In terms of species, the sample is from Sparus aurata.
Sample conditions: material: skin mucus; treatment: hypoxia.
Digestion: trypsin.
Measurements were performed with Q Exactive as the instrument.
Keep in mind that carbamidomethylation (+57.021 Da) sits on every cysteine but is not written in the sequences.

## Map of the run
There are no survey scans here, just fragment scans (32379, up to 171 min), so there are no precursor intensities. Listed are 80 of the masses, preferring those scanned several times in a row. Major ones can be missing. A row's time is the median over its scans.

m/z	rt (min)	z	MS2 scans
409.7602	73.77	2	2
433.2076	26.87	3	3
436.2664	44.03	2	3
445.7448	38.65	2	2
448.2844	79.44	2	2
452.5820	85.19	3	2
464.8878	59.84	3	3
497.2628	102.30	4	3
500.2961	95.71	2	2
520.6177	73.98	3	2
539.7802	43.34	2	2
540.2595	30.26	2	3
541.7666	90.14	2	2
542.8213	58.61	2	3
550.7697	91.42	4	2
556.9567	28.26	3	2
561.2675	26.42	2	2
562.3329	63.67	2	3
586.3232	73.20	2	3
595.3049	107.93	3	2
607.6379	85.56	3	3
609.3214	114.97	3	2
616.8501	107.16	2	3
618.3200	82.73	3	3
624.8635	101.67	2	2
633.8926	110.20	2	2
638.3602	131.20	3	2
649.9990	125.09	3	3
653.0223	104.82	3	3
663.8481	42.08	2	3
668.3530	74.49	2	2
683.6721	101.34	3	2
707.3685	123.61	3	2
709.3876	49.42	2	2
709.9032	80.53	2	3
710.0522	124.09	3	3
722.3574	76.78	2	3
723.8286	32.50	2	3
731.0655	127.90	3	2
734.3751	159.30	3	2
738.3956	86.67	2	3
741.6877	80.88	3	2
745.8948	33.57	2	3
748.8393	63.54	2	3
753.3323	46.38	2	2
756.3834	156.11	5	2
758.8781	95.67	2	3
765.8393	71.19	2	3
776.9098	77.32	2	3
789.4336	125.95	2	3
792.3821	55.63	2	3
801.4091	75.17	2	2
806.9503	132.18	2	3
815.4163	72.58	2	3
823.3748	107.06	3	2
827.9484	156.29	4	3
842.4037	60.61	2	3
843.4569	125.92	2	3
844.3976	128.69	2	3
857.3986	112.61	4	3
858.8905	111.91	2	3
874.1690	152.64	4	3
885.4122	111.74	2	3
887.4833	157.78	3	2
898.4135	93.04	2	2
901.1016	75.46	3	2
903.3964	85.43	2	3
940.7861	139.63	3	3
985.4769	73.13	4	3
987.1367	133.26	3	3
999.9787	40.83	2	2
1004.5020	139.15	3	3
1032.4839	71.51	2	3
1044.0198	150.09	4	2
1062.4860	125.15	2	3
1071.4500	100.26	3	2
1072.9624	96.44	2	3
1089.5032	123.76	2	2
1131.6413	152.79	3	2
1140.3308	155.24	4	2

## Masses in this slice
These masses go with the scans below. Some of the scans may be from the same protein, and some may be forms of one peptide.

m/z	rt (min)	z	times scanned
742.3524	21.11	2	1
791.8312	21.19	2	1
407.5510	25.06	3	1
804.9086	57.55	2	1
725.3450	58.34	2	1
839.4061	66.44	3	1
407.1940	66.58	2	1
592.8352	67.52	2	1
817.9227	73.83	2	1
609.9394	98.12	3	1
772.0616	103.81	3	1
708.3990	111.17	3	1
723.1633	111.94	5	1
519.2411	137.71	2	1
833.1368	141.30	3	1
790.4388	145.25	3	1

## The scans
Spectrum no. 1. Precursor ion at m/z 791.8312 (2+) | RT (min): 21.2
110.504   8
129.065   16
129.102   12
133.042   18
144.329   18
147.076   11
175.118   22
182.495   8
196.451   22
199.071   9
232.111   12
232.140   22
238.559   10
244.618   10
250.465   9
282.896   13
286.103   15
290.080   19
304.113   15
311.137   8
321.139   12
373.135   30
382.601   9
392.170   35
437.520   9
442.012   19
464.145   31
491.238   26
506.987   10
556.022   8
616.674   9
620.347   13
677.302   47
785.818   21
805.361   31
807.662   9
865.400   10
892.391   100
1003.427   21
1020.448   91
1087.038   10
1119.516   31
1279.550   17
Peptide call: SSECVQSQGEVCGR (confidence 0.99)
Identified fragments:
- 133.04: C(cam) immonium
- 147.08: a(2)
- 175.12: y(1)
- 232.14: y(2)
- 286.10: b(3)-H2O
- 290.08: internal EC
- 304.11: b(3)
- 392.17: y(3)
- 464.15: b(4)
- 491.24: y(4)
- 677.30: y(6)
- 805.36: y(7)
- 892.39: y(8)
- 1003.43: y(9)-NH3
- 1020.45: y(9)
- 1119.52: y(10)
- 1279.55: y(11)

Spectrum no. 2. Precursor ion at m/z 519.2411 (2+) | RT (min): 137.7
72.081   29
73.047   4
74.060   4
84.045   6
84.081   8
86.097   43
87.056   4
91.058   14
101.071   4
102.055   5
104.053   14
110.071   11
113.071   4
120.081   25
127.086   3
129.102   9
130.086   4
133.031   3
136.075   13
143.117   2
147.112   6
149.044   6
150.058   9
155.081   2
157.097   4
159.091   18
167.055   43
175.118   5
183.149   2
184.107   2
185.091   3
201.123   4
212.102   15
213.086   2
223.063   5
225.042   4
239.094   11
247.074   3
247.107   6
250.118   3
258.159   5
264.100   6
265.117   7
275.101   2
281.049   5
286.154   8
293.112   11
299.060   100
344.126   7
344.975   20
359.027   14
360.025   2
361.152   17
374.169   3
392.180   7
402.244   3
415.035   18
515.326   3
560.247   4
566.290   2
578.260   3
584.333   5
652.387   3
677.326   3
Peptide call: EYVWVPNM (confidence 0.99)
Identified fragments:
- 72.08: V immonium
- 84.05: E-H2O immonium
- 87.06: N immonium
- 102.06: a(1)
- 104.05: M immonium
- 136.08: Y immonium
- 150.06: y(1)
- 159.09: W immonium
- 247.07: y(2)-NH3
- 264.10: y(2)
- 265.12: a(2)
- 275.10: b(2)-H2O
- 293.11: b(2)
- 344.13: y(3)-NH3
- 361.15: y(3)
- 374.17: b(3)-H2O
- 392.18: b(3)
- 560.25: b(4)-H2O
- 578.26: b(4)
- 677.33: b(5)

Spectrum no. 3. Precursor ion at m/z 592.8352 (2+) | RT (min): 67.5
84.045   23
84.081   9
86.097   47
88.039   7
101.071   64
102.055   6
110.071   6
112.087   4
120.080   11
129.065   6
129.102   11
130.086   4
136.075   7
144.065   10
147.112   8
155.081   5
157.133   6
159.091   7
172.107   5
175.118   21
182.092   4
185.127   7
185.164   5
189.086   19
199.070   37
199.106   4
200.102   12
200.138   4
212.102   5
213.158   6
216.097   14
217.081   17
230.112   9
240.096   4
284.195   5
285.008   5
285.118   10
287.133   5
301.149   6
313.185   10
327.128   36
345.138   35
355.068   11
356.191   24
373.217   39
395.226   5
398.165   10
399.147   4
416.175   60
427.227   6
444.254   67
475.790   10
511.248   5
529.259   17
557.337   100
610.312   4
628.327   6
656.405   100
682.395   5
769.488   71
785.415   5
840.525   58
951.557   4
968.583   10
Peptide call: DTQALVLAPTR (confidence 0.99)
Identified fragments:
- 84.05: Q-NH3 immonium
- 86.10: L/I immonium
- 88.04: a(1)
- 101.07: Q immonium
- 112.09: R-NH3 immonium
- 157.13: internal AL-CO
- 172.11: internal QA-CO
- 175.12: y(1)
- 185.13: internal AL
- 185.16: internal LV-CO
- 189.09: a(2)
- 199.07: b(2)-H2O
- 199.11: internal PT
- 200.10: internal QA
- 212.10: internal TQ-H2O
- 213.16: internal LV
- 217.08: b(2)
- 230.11: internal TQ
- 284.20: internal ALV
- 301.15: internal TQA
- 313.19: internal QAL
- 327.13: b(3)-H2O
- 345.14: b(3)
- 356.19: y(3)-NH3
- 373.22: y(3)
- 398.17: b(4)-H2O
- 399.15: b(4)-NH3
- 416.18: b(4)
- 427.23: y(4)-NH3
- 444.25: y(4)
- 475.79: y(9)-H2O 2+
- 511.25: b(5)-H2O
- 529.26: b(5)
- 557.34: y(5)
- 610.31: b(6)-H2O
- 628.33: b(6)
- 656.41: y(6)
- 769.49: y(7)
- 840.53: y(8)
- 951.56: y(9)-NH3
- 968.58: y(9)

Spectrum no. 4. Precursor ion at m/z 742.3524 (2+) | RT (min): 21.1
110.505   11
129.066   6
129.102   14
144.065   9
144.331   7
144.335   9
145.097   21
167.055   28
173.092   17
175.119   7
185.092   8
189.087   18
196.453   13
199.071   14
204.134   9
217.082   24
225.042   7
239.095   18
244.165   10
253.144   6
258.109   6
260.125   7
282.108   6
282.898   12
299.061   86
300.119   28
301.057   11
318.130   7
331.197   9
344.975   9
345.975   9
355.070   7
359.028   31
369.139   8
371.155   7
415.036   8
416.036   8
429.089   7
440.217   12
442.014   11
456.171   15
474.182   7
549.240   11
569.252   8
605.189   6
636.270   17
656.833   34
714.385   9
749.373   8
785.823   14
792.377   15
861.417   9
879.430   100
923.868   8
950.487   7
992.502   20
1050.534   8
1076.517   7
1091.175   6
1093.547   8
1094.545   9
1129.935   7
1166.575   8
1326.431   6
Peptide call: DTTSSLPADHQSPK (confidence 0.90)
Identified fragments:
- 129.10: y(1)-H2O
- 189.09: a(2)
- 199.07: b(2)-H2O
- 217.08: b(2)
- 244.17: y(2)
- 300.12: b(3)-H2O
- 318.13: b(3)
- 331.20: y(3)
- 440.22: y(8) 2+
- 474.18: b(5)-H2O
- 549.24: internal PADHQ
- 636.27: internal PADHQS
- 861.42: y(8)-H2O
- 879.43: y(8)
- 1166.58: y(11)

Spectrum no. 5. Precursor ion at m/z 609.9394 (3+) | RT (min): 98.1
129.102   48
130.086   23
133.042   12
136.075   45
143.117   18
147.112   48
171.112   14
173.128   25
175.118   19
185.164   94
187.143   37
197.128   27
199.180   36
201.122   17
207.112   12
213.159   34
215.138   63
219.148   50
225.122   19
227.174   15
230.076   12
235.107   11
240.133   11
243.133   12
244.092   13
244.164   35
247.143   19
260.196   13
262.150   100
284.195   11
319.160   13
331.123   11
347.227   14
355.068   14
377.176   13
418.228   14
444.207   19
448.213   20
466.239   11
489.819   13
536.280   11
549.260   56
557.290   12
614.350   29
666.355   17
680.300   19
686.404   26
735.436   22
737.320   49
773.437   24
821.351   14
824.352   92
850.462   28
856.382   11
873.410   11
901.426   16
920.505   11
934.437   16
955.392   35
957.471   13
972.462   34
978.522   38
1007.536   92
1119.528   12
Peptide call: ITDNIGCVMSGMTADSR (confidence 0.99)
Identified fragments:
- 133.04: C(cam) immonium
- 175.12: y(1)
- 187.14: a(2)
- 197.13: b(2)-H2O
- 215.14: b(2)
- 262.15: y(2)
- 331.12: internal TDN
- 377.18: y(3)
- 444.21: b(4)
- 448.21: y(4)
- 549.26: y(5)
- 557.29: b(5)
- 680.30: y(6)
- 737.32: y(7)
- 824.35: y(8)
- 856.38: b(8)-NH3
- 873.41: b(8)
- 955.39: y(9)
Probable second peptide in the scan: VISFSPVTELK (2+, m/z 610.35): y(1) 147.11, b(2) 213.16, y(2) 260.20, y(6) 686.40, y(7) 773.44, y(8) 920.51, y(9) 1007.54

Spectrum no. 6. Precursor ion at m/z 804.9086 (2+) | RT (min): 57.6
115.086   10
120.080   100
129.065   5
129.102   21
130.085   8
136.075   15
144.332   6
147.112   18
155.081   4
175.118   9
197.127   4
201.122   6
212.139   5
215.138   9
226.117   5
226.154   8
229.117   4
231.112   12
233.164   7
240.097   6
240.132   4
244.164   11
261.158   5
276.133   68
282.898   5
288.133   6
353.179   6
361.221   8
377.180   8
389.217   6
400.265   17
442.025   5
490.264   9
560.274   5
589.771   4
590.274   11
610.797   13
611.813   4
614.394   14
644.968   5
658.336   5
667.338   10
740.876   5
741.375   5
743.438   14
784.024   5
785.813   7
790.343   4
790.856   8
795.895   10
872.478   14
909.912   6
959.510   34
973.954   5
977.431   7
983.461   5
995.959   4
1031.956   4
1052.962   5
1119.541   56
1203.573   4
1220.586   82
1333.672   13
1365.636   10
Peptide call: GAFLTCSEETIRPK (confidence 0.99)
Identified fragments:
- 120.08: F immonium
- 129.07: b(2)
- 129.10: y(1)-H2O
- 130.09: y(1)-NH3
- 147.11: y(1)
- 197.13: internal LT-H2O
- 215.14: internal LT
- 226.15: y(2)-H2O
- 233.16: internal FL-CO
- 244.16: y(2)
- 261.16: internal FL
- 276.13: b(3)
- 361.22: a(4)
- 389.22: b(4)
- 400.27: y(3)
- 490.26: b(5)
- 560.27: y(9) 2+
- 610.80: y(10) 2+
- 614.39: y(5)
- 658.34: y(11)-H2O 2+
- 667.34: y(11) 2+
- 740.88: y(12) 2+
- 741.38: y(12) 2+ M+1
- 743.44: y(6)
- 795.90: prec-H2O 2+
- 872.48: y(7)
- 959.51: y(8)
- 1119.54: y(9)
- 1220.59: y(10)
- 1333.67: y(11)
- 1365.64: b(12)

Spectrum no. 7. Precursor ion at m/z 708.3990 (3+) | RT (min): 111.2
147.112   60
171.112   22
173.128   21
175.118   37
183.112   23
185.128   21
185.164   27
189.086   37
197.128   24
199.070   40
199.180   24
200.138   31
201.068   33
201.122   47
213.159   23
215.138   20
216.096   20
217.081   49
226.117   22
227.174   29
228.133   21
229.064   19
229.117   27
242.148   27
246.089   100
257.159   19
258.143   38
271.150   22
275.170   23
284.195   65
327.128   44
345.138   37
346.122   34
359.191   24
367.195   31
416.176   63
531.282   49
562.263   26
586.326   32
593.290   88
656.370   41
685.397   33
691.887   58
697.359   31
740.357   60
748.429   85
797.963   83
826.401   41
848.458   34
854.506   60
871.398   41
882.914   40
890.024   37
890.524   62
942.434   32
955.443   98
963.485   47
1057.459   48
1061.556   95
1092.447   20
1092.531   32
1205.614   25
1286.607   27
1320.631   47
Relative to scan 3, the neutral mass is about 938.52 Da heavier. Recurring here: that scan's b(2), b(3) and b(4).
Peptide call: DTQALVLAPTRELAQQIQK (confidence 0.99)
Identified fragments:
- 147.11: y(1)
- 189.09: a(2)
- 199.07: b(2)-H2O
- 217.08: b(2)
- 257.16: y(2)-H2O
- 258.14: y(2)-NH3
- 275.17: y(2)
- 284.20: internal ALV
- 327.13: b(3)-H2O
- 345.14: b(3)
- 416.18: b(4)
- 656.37: y(11) 2+
- 691.89: y(12) 2+
- 748.43: y(13) 2+
- 797.96: y(14) 2+
- 854.51: y(15) 2+
- 890.02: y(16) 2+
- 890.52: y(16) 2+ M+1

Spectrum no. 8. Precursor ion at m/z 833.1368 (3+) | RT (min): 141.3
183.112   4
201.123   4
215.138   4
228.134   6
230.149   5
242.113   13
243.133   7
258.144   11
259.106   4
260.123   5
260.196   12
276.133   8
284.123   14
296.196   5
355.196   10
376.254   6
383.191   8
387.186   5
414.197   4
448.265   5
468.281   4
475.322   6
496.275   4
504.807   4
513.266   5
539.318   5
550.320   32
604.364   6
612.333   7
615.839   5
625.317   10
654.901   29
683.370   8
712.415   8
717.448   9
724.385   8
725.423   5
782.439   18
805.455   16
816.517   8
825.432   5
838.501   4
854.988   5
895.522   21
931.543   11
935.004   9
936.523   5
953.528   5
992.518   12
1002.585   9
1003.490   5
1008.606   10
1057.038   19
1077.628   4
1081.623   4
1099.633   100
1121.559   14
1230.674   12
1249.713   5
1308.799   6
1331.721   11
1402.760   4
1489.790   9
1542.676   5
Peptide call: LGPSTQVVLLSATMPADVLEVTKK (confidence 0.99)
Identified fragments:
- 183.11: internal LS-H2O
- 201.12: internal LS
- 215.14: internal LE-CO
- 228.13: internal QV
- 230.15: internal TK
- 242.11: internal GPS
- 243.13: internal LE
- 260.12: internal SAT
- 284.12: internal PAD
- 355.20: b(4)
- 376.25: y(3)
- 383.19: internal PADV
- 414.20: internal PSTQ
- 475.32: y(4)
- 496.28: internal PADVL
- 513.27: internal PSTQV
- 550.32: y(10) 2+
- 604.36: y(5)
- 612.33: internal PSTQVV
- 615.84: y(11) 2+
- 625.32: internal PADVLE
- 683.37: b(7)
- 717.45: y(6)
- 782.44: b(8)
- 816.52: y(7)
- 895.52: b(9)
- 931.54: y(8)
- 1002.59: y(9)
- 1008.61: b(10)
- 1077.63: b(11)-H2O
- 1081.62: y(10)-H2O
- 1099.63: y(10)
- 1230.67: y(11)
- 1249.71: b(13)-H2O
- 1331.72: y(12)
- 1402.76: y(13)
- 1489.79: y(14)

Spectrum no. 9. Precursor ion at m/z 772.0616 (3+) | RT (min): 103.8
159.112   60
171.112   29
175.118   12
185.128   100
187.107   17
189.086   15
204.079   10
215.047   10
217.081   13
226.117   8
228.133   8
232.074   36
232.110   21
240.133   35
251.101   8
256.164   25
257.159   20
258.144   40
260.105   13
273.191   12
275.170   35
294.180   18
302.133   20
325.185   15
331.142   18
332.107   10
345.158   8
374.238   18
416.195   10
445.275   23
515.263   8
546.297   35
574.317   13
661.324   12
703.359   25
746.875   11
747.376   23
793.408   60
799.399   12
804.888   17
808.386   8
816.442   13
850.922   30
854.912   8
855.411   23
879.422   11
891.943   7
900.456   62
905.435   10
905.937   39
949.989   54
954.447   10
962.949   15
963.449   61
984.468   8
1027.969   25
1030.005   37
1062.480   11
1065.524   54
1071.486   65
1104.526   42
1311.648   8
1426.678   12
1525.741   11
Peptide call: ALACVVDIRDEQQIEEAVQK (confidence 0.99)
Identified fragments:
- 185.13: b(2)
- 204.08: internal AC-CO
- 228.13: internal VQ
- 232.07: internal AC
- 232.11: internal CV-CO
- 256.16: b(3)
- 257.16: y(2)-H2O
- 258.14: y(2)-NH3
- 260.11: internal CV
- 275.17: y(2)
- 331.14: internal ACV
- 345.16: internal LAC
- 374.24: y(3)
- 416.20: b(4)
- 445.28: y(4)
- 515.26: b(5)
- 574.32: y(5)
- 703.36: y(6)
- 793.41: y(13) 2+
- 816.44: y(7)
- 850.92: y(14) 2+
- 891.94: y(15)-NH3 2+
- 900.46: y(15) 2+
- 949.99: y(16) 2+
- 1030.01: y(17) 2+
- 1065.52: y(18) 2+
Probable second peptide in the scan: GLSEDTTDQTLRDAFDGATAAR (3+, m/z 771.03): b(2) 171.11, y(1) 175.12, y(6) 546.30, y(7) 661.32, y(8) 808.39, y(9) 879.42

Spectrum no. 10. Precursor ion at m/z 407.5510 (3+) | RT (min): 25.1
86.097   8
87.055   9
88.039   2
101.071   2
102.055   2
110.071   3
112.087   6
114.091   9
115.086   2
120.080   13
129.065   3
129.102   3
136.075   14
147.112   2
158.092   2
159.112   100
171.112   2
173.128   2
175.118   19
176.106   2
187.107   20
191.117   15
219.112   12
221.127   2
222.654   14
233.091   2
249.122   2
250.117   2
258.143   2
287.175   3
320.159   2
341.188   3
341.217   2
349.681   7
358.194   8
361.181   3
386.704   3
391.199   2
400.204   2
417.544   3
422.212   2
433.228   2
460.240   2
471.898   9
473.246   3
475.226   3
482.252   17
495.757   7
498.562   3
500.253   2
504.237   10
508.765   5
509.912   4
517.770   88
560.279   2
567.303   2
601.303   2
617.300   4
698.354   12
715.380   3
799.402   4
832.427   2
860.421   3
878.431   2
Peptide call: SVAFTPTRGER (confidence 0.99)
Identified fragments:
- 102.06: E immonium
- 112.09: R-NH3 immonium
- 120.08: F immonium
- 158.09: y(1)-NH3
- 159.11: a(2)
- 171.11: internal VA
- 175.12: y(1)
- 187.11: b(2)
- 191.12: internal AF-CO
- 219.11: internal AF
- 221.13: internal FT-CO
- 249.12: internal FT
- 258.14: b(3)
- 320.16: internal AFT
- 349.68: y(6)-NH3 2+
- 358.19: y(6) 2+
- 361.18: y(3)
- 400.20: y(7)-NH3 2+
- 473.25: y(8)-H2O 2+
- 482.25: y(8) 2+
- 500.25: y(4)-NH3
- 508.77: y(9)-H2O 2+
- 517.77: y(9) 2+
- 567.30: y(10) 2+
- 601.30: y(5)-NH3
- 698.35: y(6)-NH3
- 715.38: y(6)
- 799.40: y(7)-NH3

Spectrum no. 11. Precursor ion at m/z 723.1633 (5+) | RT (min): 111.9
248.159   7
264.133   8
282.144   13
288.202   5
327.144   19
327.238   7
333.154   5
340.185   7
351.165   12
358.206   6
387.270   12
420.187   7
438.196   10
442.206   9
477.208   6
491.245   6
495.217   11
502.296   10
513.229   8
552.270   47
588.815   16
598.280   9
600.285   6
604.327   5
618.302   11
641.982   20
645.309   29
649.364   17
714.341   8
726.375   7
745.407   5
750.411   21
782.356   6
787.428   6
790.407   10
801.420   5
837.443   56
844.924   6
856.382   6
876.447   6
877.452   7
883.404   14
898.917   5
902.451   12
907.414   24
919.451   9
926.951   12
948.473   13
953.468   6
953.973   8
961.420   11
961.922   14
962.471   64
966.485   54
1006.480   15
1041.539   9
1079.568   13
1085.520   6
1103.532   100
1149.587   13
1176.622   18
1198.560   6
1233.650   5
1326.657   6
Peptide call: KMEQHGATPAFKPPSSSAAPPSSSGPIESTFDVIR (confidence 0.99)
Identified fragments:
- 264.13: internal PPS-H2O
- 282.14: internal PPS
- 288.20: y(2)
- 340.19: internal PIE
- 387.27: y(3)
- 442.21: b(8) 2+
- 502.30: y(4)
- 513.23: internal PPSSSG
- 588.82: y(10) 2+
- 618.30: b(18) 3+
- 641.98: b(19) 3+
- 649.36: y(5)
- 750.41: y(6)
- 782.36: b(7)
- 837.44: y(7)
- 844.92: y(16) 2+
- 883.40: b(8)
- 926.95: b(18) 2+
- 948.47: y(8)-H2O
- 953.47: b(19)-H2O 2+
- 953.97: b(19)-H2O 2+ M+1
- 962.47: b(19) 2+
- 966.49: y(8)
- 1079.57: y(9)
- 1176.62: y(10)
- 1198.56: b(11)
- 1233.65: y(11)
- 1326.66: b(12)

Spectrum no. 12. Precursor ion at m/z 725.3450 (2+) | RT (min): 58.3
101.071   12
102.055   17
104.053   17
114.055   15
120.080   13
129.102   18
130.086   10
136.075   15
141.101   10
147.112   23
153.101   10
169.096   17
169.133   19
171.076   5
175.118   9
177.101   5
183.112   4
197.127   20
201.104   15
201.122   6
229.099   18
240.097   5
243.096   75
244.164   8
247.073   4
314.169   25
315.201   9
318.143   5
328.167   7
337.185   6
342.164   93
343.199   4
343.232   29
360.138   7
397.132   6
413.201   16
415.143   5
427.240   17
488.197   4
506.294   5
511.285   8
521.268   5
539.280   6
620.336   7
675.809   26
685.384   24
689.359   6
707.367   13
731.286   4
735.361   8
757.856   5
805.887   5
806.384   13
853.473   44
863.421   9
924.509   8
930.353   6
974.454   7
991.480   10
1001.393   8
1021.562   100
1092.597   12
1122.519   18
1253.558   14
Peptide call: VPMMQQDNYPVK (confidence 0.99)
Identified fragments:
- 101.07: Q immonium
- 104.05: M immonium
- 129.10: y(1)-H2O
- 130.09: y(1)-NH3
- 136.08: Y immonium
- 147.11: y(1)
- 169.13: a(2)
- 197.13: b(2)
- 328.17: b(3)
- 343.23: y(3)
- 360.14: internal PMM
- 488.20: internal PMMQ
- 506.29: y(4)
- 620.34: y(5)
- 675.81: y(11) 2+
- 731.29: internal PMMQQD
- 735.36: y(6)
- 863.42: y(7)
- 974.45: y(8)-NH3
- 991.48: y(8)
- 1122.52: y(9)
- 1253.56: y(10)

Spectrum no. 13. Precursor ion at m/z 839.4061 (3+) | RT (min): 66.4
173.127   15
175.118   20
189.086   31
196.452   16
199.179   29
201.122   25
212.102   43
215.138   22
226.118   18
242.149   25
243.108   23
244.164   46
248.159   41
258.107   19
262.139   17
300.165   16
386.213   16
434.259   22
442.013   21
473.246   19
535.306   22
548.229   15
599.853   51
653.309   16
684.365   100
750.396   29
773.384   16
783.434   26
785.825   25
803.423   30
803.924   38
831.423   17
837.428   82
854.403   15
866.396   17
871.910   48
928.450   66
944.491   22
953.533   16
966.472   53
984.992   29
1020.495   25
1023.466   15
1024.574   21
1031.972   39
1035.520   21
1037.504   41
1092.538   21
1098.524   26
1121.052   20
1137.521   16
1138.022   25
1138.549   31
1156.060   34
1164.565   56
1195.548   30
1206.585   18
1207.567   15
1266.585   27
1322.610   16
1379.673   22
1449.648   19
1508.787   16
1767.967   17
Peptide call: STSGNTILGRDEFTAESSQTSVTK (confidence 0.99)
Identified fragments:
- 173.13: internal VT-CO
- 189.09: b(2)
- 201.12: internal VT
- 215.14: internal TI
- 248.16: y(2)
- 258.11: b(3)-H2O
- 434.26: y(4)
- 535.31: y(5)
- 548.23: b(6)
- 750.40: y(7)
- 803.42: a(9)
- 831.42: b(9)
- 837.43: y(8)
- 871.91: y(16) 2+
- 928.45: y(17) 2+
- 966.47: y(9)
- 984.99: y(18) 2+
- 1035.52: y(19) 2+
- 1037.50: y(10)
- 1092.54: y(20) 2+
- 1121.05: y(21) 2+
- 1138.55: y(11)
- 1156.06: y(22)-NH3 2+
- 1164.57: y(22) 2+
- 1206.59: y(23)-NH3 2+

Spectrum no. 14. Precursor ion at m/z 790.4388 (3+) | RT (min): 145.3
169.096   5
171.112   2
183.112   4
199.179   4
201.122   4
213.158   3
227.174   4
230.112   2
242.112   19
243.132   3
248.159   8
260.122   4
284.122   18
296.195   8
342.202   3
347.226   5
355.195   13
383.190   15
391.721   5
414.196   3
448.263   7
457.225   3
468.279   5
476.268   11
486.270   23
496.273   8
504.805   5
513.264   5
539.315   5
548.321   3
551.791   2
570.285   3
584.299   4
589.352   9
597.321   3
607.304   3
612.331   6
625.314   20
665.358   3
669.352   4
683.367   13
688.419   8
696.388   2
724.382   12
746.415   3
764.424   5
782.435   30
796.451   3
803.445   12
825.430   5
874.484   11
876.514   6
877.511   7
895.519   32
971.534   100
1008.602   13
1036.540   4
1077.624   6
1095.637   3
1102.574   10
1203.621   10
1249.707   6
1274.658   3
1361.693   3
Against scan 8, the neutral mass is about 128.09 Da lighter. Shared peaks include that scan's b(4), b(7), b(8), b(9) and b(10). Shifted by that mass: that scan's y(3) to 248.16 (y(2) here), y(4) to 347.23 (y(3) here), y(5) to 476.27 (y(4) here), y(6) to 589.35 (y(5) here), y(7) to 688.42 (y(6) here).
Peptide call: LGPSTQVVLLSATMPADVLEVTK (confidence 0.99)
Identified fragments:
- 169.10: internal PA
- 171.11: b(2)
- 183.11: internal LS-H2O
- 199.18: internal LL-CO
- 201.12: internal LS
- 213.16: internal VL
- 227.17: internal LL
- 230.11: internal TQ
- 242.11: internal GPS
- 243.13: internal LE
- 248.16: y(2)
- 260.12: internal SAT
- 284.12: internal PAD
- 342.20: internal VLE
- 347.23: y(3)
- 355.20: b(4)
- 383.19: internal PADV
- 414.20: internal PSTQ
- 457.23: internal DVLE
- 476.27: y(4)
- 486.27: y(9) 2+
- 496.27: internal PADVL
- 513.26: internal PSTQV
- 551.79: y(10) 2+
- 584.30: b(6)
- 589.35: y(5)
- 612.33: internal PSTQVV
- 625.31: internal PADVLE
- 665.36: b(7)-H2O
- 683.37: b(7)
- 688.42: y(6)
- 764.42: b(8)-H2O
- 782.44: b(8)
- 803.45: y(7)
- 874.48: y(8)
- 877.51: b(9)-H2O
- 895.52: b(9)
- 971.53: y(9)
- 1008.60: b(10)
- 1077.62: b(11)-H2O
- 1095.64: b(11)
- 1102.57: y(10)
- 1203.62: y(11)
- 1249.71: b(13)-H2O
- 1274.66: y(12)
- 1361.69: y(13)

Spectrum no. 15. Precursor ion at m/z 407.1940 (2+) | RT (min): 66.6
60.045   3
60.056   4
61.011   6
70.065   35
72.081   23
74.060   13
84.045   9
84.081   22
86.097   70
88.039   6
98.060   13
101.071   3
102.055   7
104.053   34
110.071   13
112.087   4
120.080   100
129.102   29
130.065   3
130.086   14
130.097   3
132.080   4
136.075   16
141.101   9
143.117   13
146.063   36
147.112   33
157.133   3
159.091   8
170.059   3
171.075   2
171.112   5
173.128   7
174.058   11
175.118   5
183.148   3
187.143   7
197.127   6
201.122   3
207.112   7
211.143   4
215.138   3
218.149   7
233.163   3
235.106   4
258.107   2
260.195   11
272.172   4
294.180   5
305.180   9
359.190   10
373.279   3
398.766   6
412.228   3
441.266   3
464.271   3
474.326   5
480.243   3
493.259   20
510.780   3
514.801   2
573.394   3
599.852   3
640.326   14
Peptide call: (ac)-MFSTSAK (confidence 0.99)
Identified fragments:
- 60.05: S immonium
- 74.06: T immonium
- 84.08: K-NH3 immonium
- 104.05: M immonium
- 120.08: F immonium
- 129.10: y(1)-H2O
- 130.09: y(1)-NH3
- 146.06: a(1)
- 147.11: y(1)
- 174.06: b(1)
- 201.12: y(2)-NH3
- 218.15: y(2)
- 305.18: y(3)
- 493.26: y(5)
- 640.33: y(6)

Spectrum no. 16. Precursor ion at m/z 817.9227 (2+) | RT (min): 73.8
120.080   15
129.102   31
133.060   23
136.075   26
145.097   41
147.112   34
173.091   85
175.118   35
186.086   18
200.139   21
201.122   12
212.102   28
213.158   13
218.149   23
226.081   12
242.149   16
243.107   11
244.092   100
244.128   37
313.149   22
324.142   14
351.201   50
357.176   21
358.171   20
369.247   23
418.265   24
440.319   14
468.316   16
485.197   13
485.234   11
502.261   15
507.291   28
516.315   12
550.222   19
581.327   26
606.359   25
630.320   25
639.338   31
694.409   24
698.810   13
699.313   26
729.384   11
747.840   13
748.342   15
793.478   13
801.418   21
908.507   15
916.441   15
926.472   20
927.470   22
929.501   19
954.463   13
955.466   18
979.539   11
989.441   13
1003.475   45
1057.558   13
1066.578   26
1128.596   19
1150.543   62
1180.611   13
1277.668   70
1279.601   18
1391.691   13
Peptide call: TAANPNSADVLYTVAK (confidence 0.99)
Identified fragments:
- 129.10: y(1)-H2O
- 136.08: Y immonium
- 145.10: a(2)
- 147.11: y(1)
- 173.09: b(2)
- 200.14: y(2)-H2O
- 201.12: y(2)-NH3
- 218.15: y(2)
- 244.13: b(3)
- 358.17: b(4)
- 418.27: y(4)
- 485.20: internal PNSAD
- 581.33: y(5)
- 639.34: y(12) 2+
- 694.41: y(6)
- 793.48: y(7)
- 908.51: y(8)
- 979.54: y(9)
- 1066.58: y(10)
- 1180.61: y(11)
- 1277.67: y(12)

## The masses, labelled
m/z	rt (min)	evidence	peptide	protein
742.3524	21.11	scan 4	DTTSSLPADHQSPK	AIG1-type G domain-containing protein (A0A671UDH9)
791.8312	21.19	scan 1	SSECVQSQGEVCGR	AIG1-type G domain-containing protein (A0A671UDH9)
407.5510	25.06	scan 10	SVAFTPTRGER	Beta-2-microglobulin (A0A671TNM3)
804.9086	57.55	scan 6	GAFLTCSEETIRPK	AIG1-type G domain-containing protein (A0A671UDH9)
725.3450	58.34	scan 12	VPMMQQDNYPVK	serpinf1
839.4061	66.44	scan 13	STSGNTILGRDEFTAESSQTSVTK	AIG1-type G domain-containing protein (A0A671UDH9)
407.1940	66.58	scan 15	(ac)-MFSTSAK	RPS7
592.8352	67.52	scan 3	DTQALVLAPTR	RNA helicase (A0A671XKQ0)
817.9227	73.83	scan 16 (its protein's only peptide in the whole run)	TAANPNSADVLYTVAK	KASH domain-containing protein (A0A671VM03) (rests on one peptide)
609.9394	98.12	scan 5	ITDNIGCVMSGMTADSR	Proteasome subunit alpha type (A0A671VIW7)
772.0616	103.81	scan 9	ALACVVDIRDEQQIEEAVQK	HSDL2
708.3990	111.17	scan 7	DTQALVLAPTRELAQQIQK	RNA helicase (A0A671XKQ0)
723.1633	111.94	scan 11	KMEQHGATPAFKPPSSSAAPPSSSGPIESTFDVIR	HSDL2
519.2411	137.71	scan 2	EYVWVPNM	Beta-2-microglobulin (A0A671TNM3)
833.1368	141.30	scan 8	LGPSTQVVLLSATMPADVLEVTKK	RNA helicase (A0A671XKQ0)
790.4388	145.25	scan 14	LGPSTQVVLLSATMPADVLEVTK	RNA helicase (A0A671XKQ0)

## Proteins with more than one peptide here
- Scans 1, 4, 6 and 13: 4 peptides of AIG1-type G domain-containing protein (LOC115581333, A0A671UDH9). These scans cover residues 187-200, 385-398, 437-450 and 642-665 of its 1178 residues.
- Scans 2 and 10: 2 peptides of Beta-2-microglobulin (LOC115595308, A0A671TNM3). These scans cover residues 86-96 and 109-116 of its 116 residues.
- Scans 3, 7, 8 and 14: 4 peptides of RNA helicase (LOC115589498, A0A671XKQ0). These scans cover residues 98-116 and 201-224 of its 404 residues.
- Scans 9 and 11: 2 peptides of Hydroxysteroid dehydrogenase-like protein 2 (HSDL2, A0A671W370). These scans cover residues 89-108 and 305-339 of its 440 residues.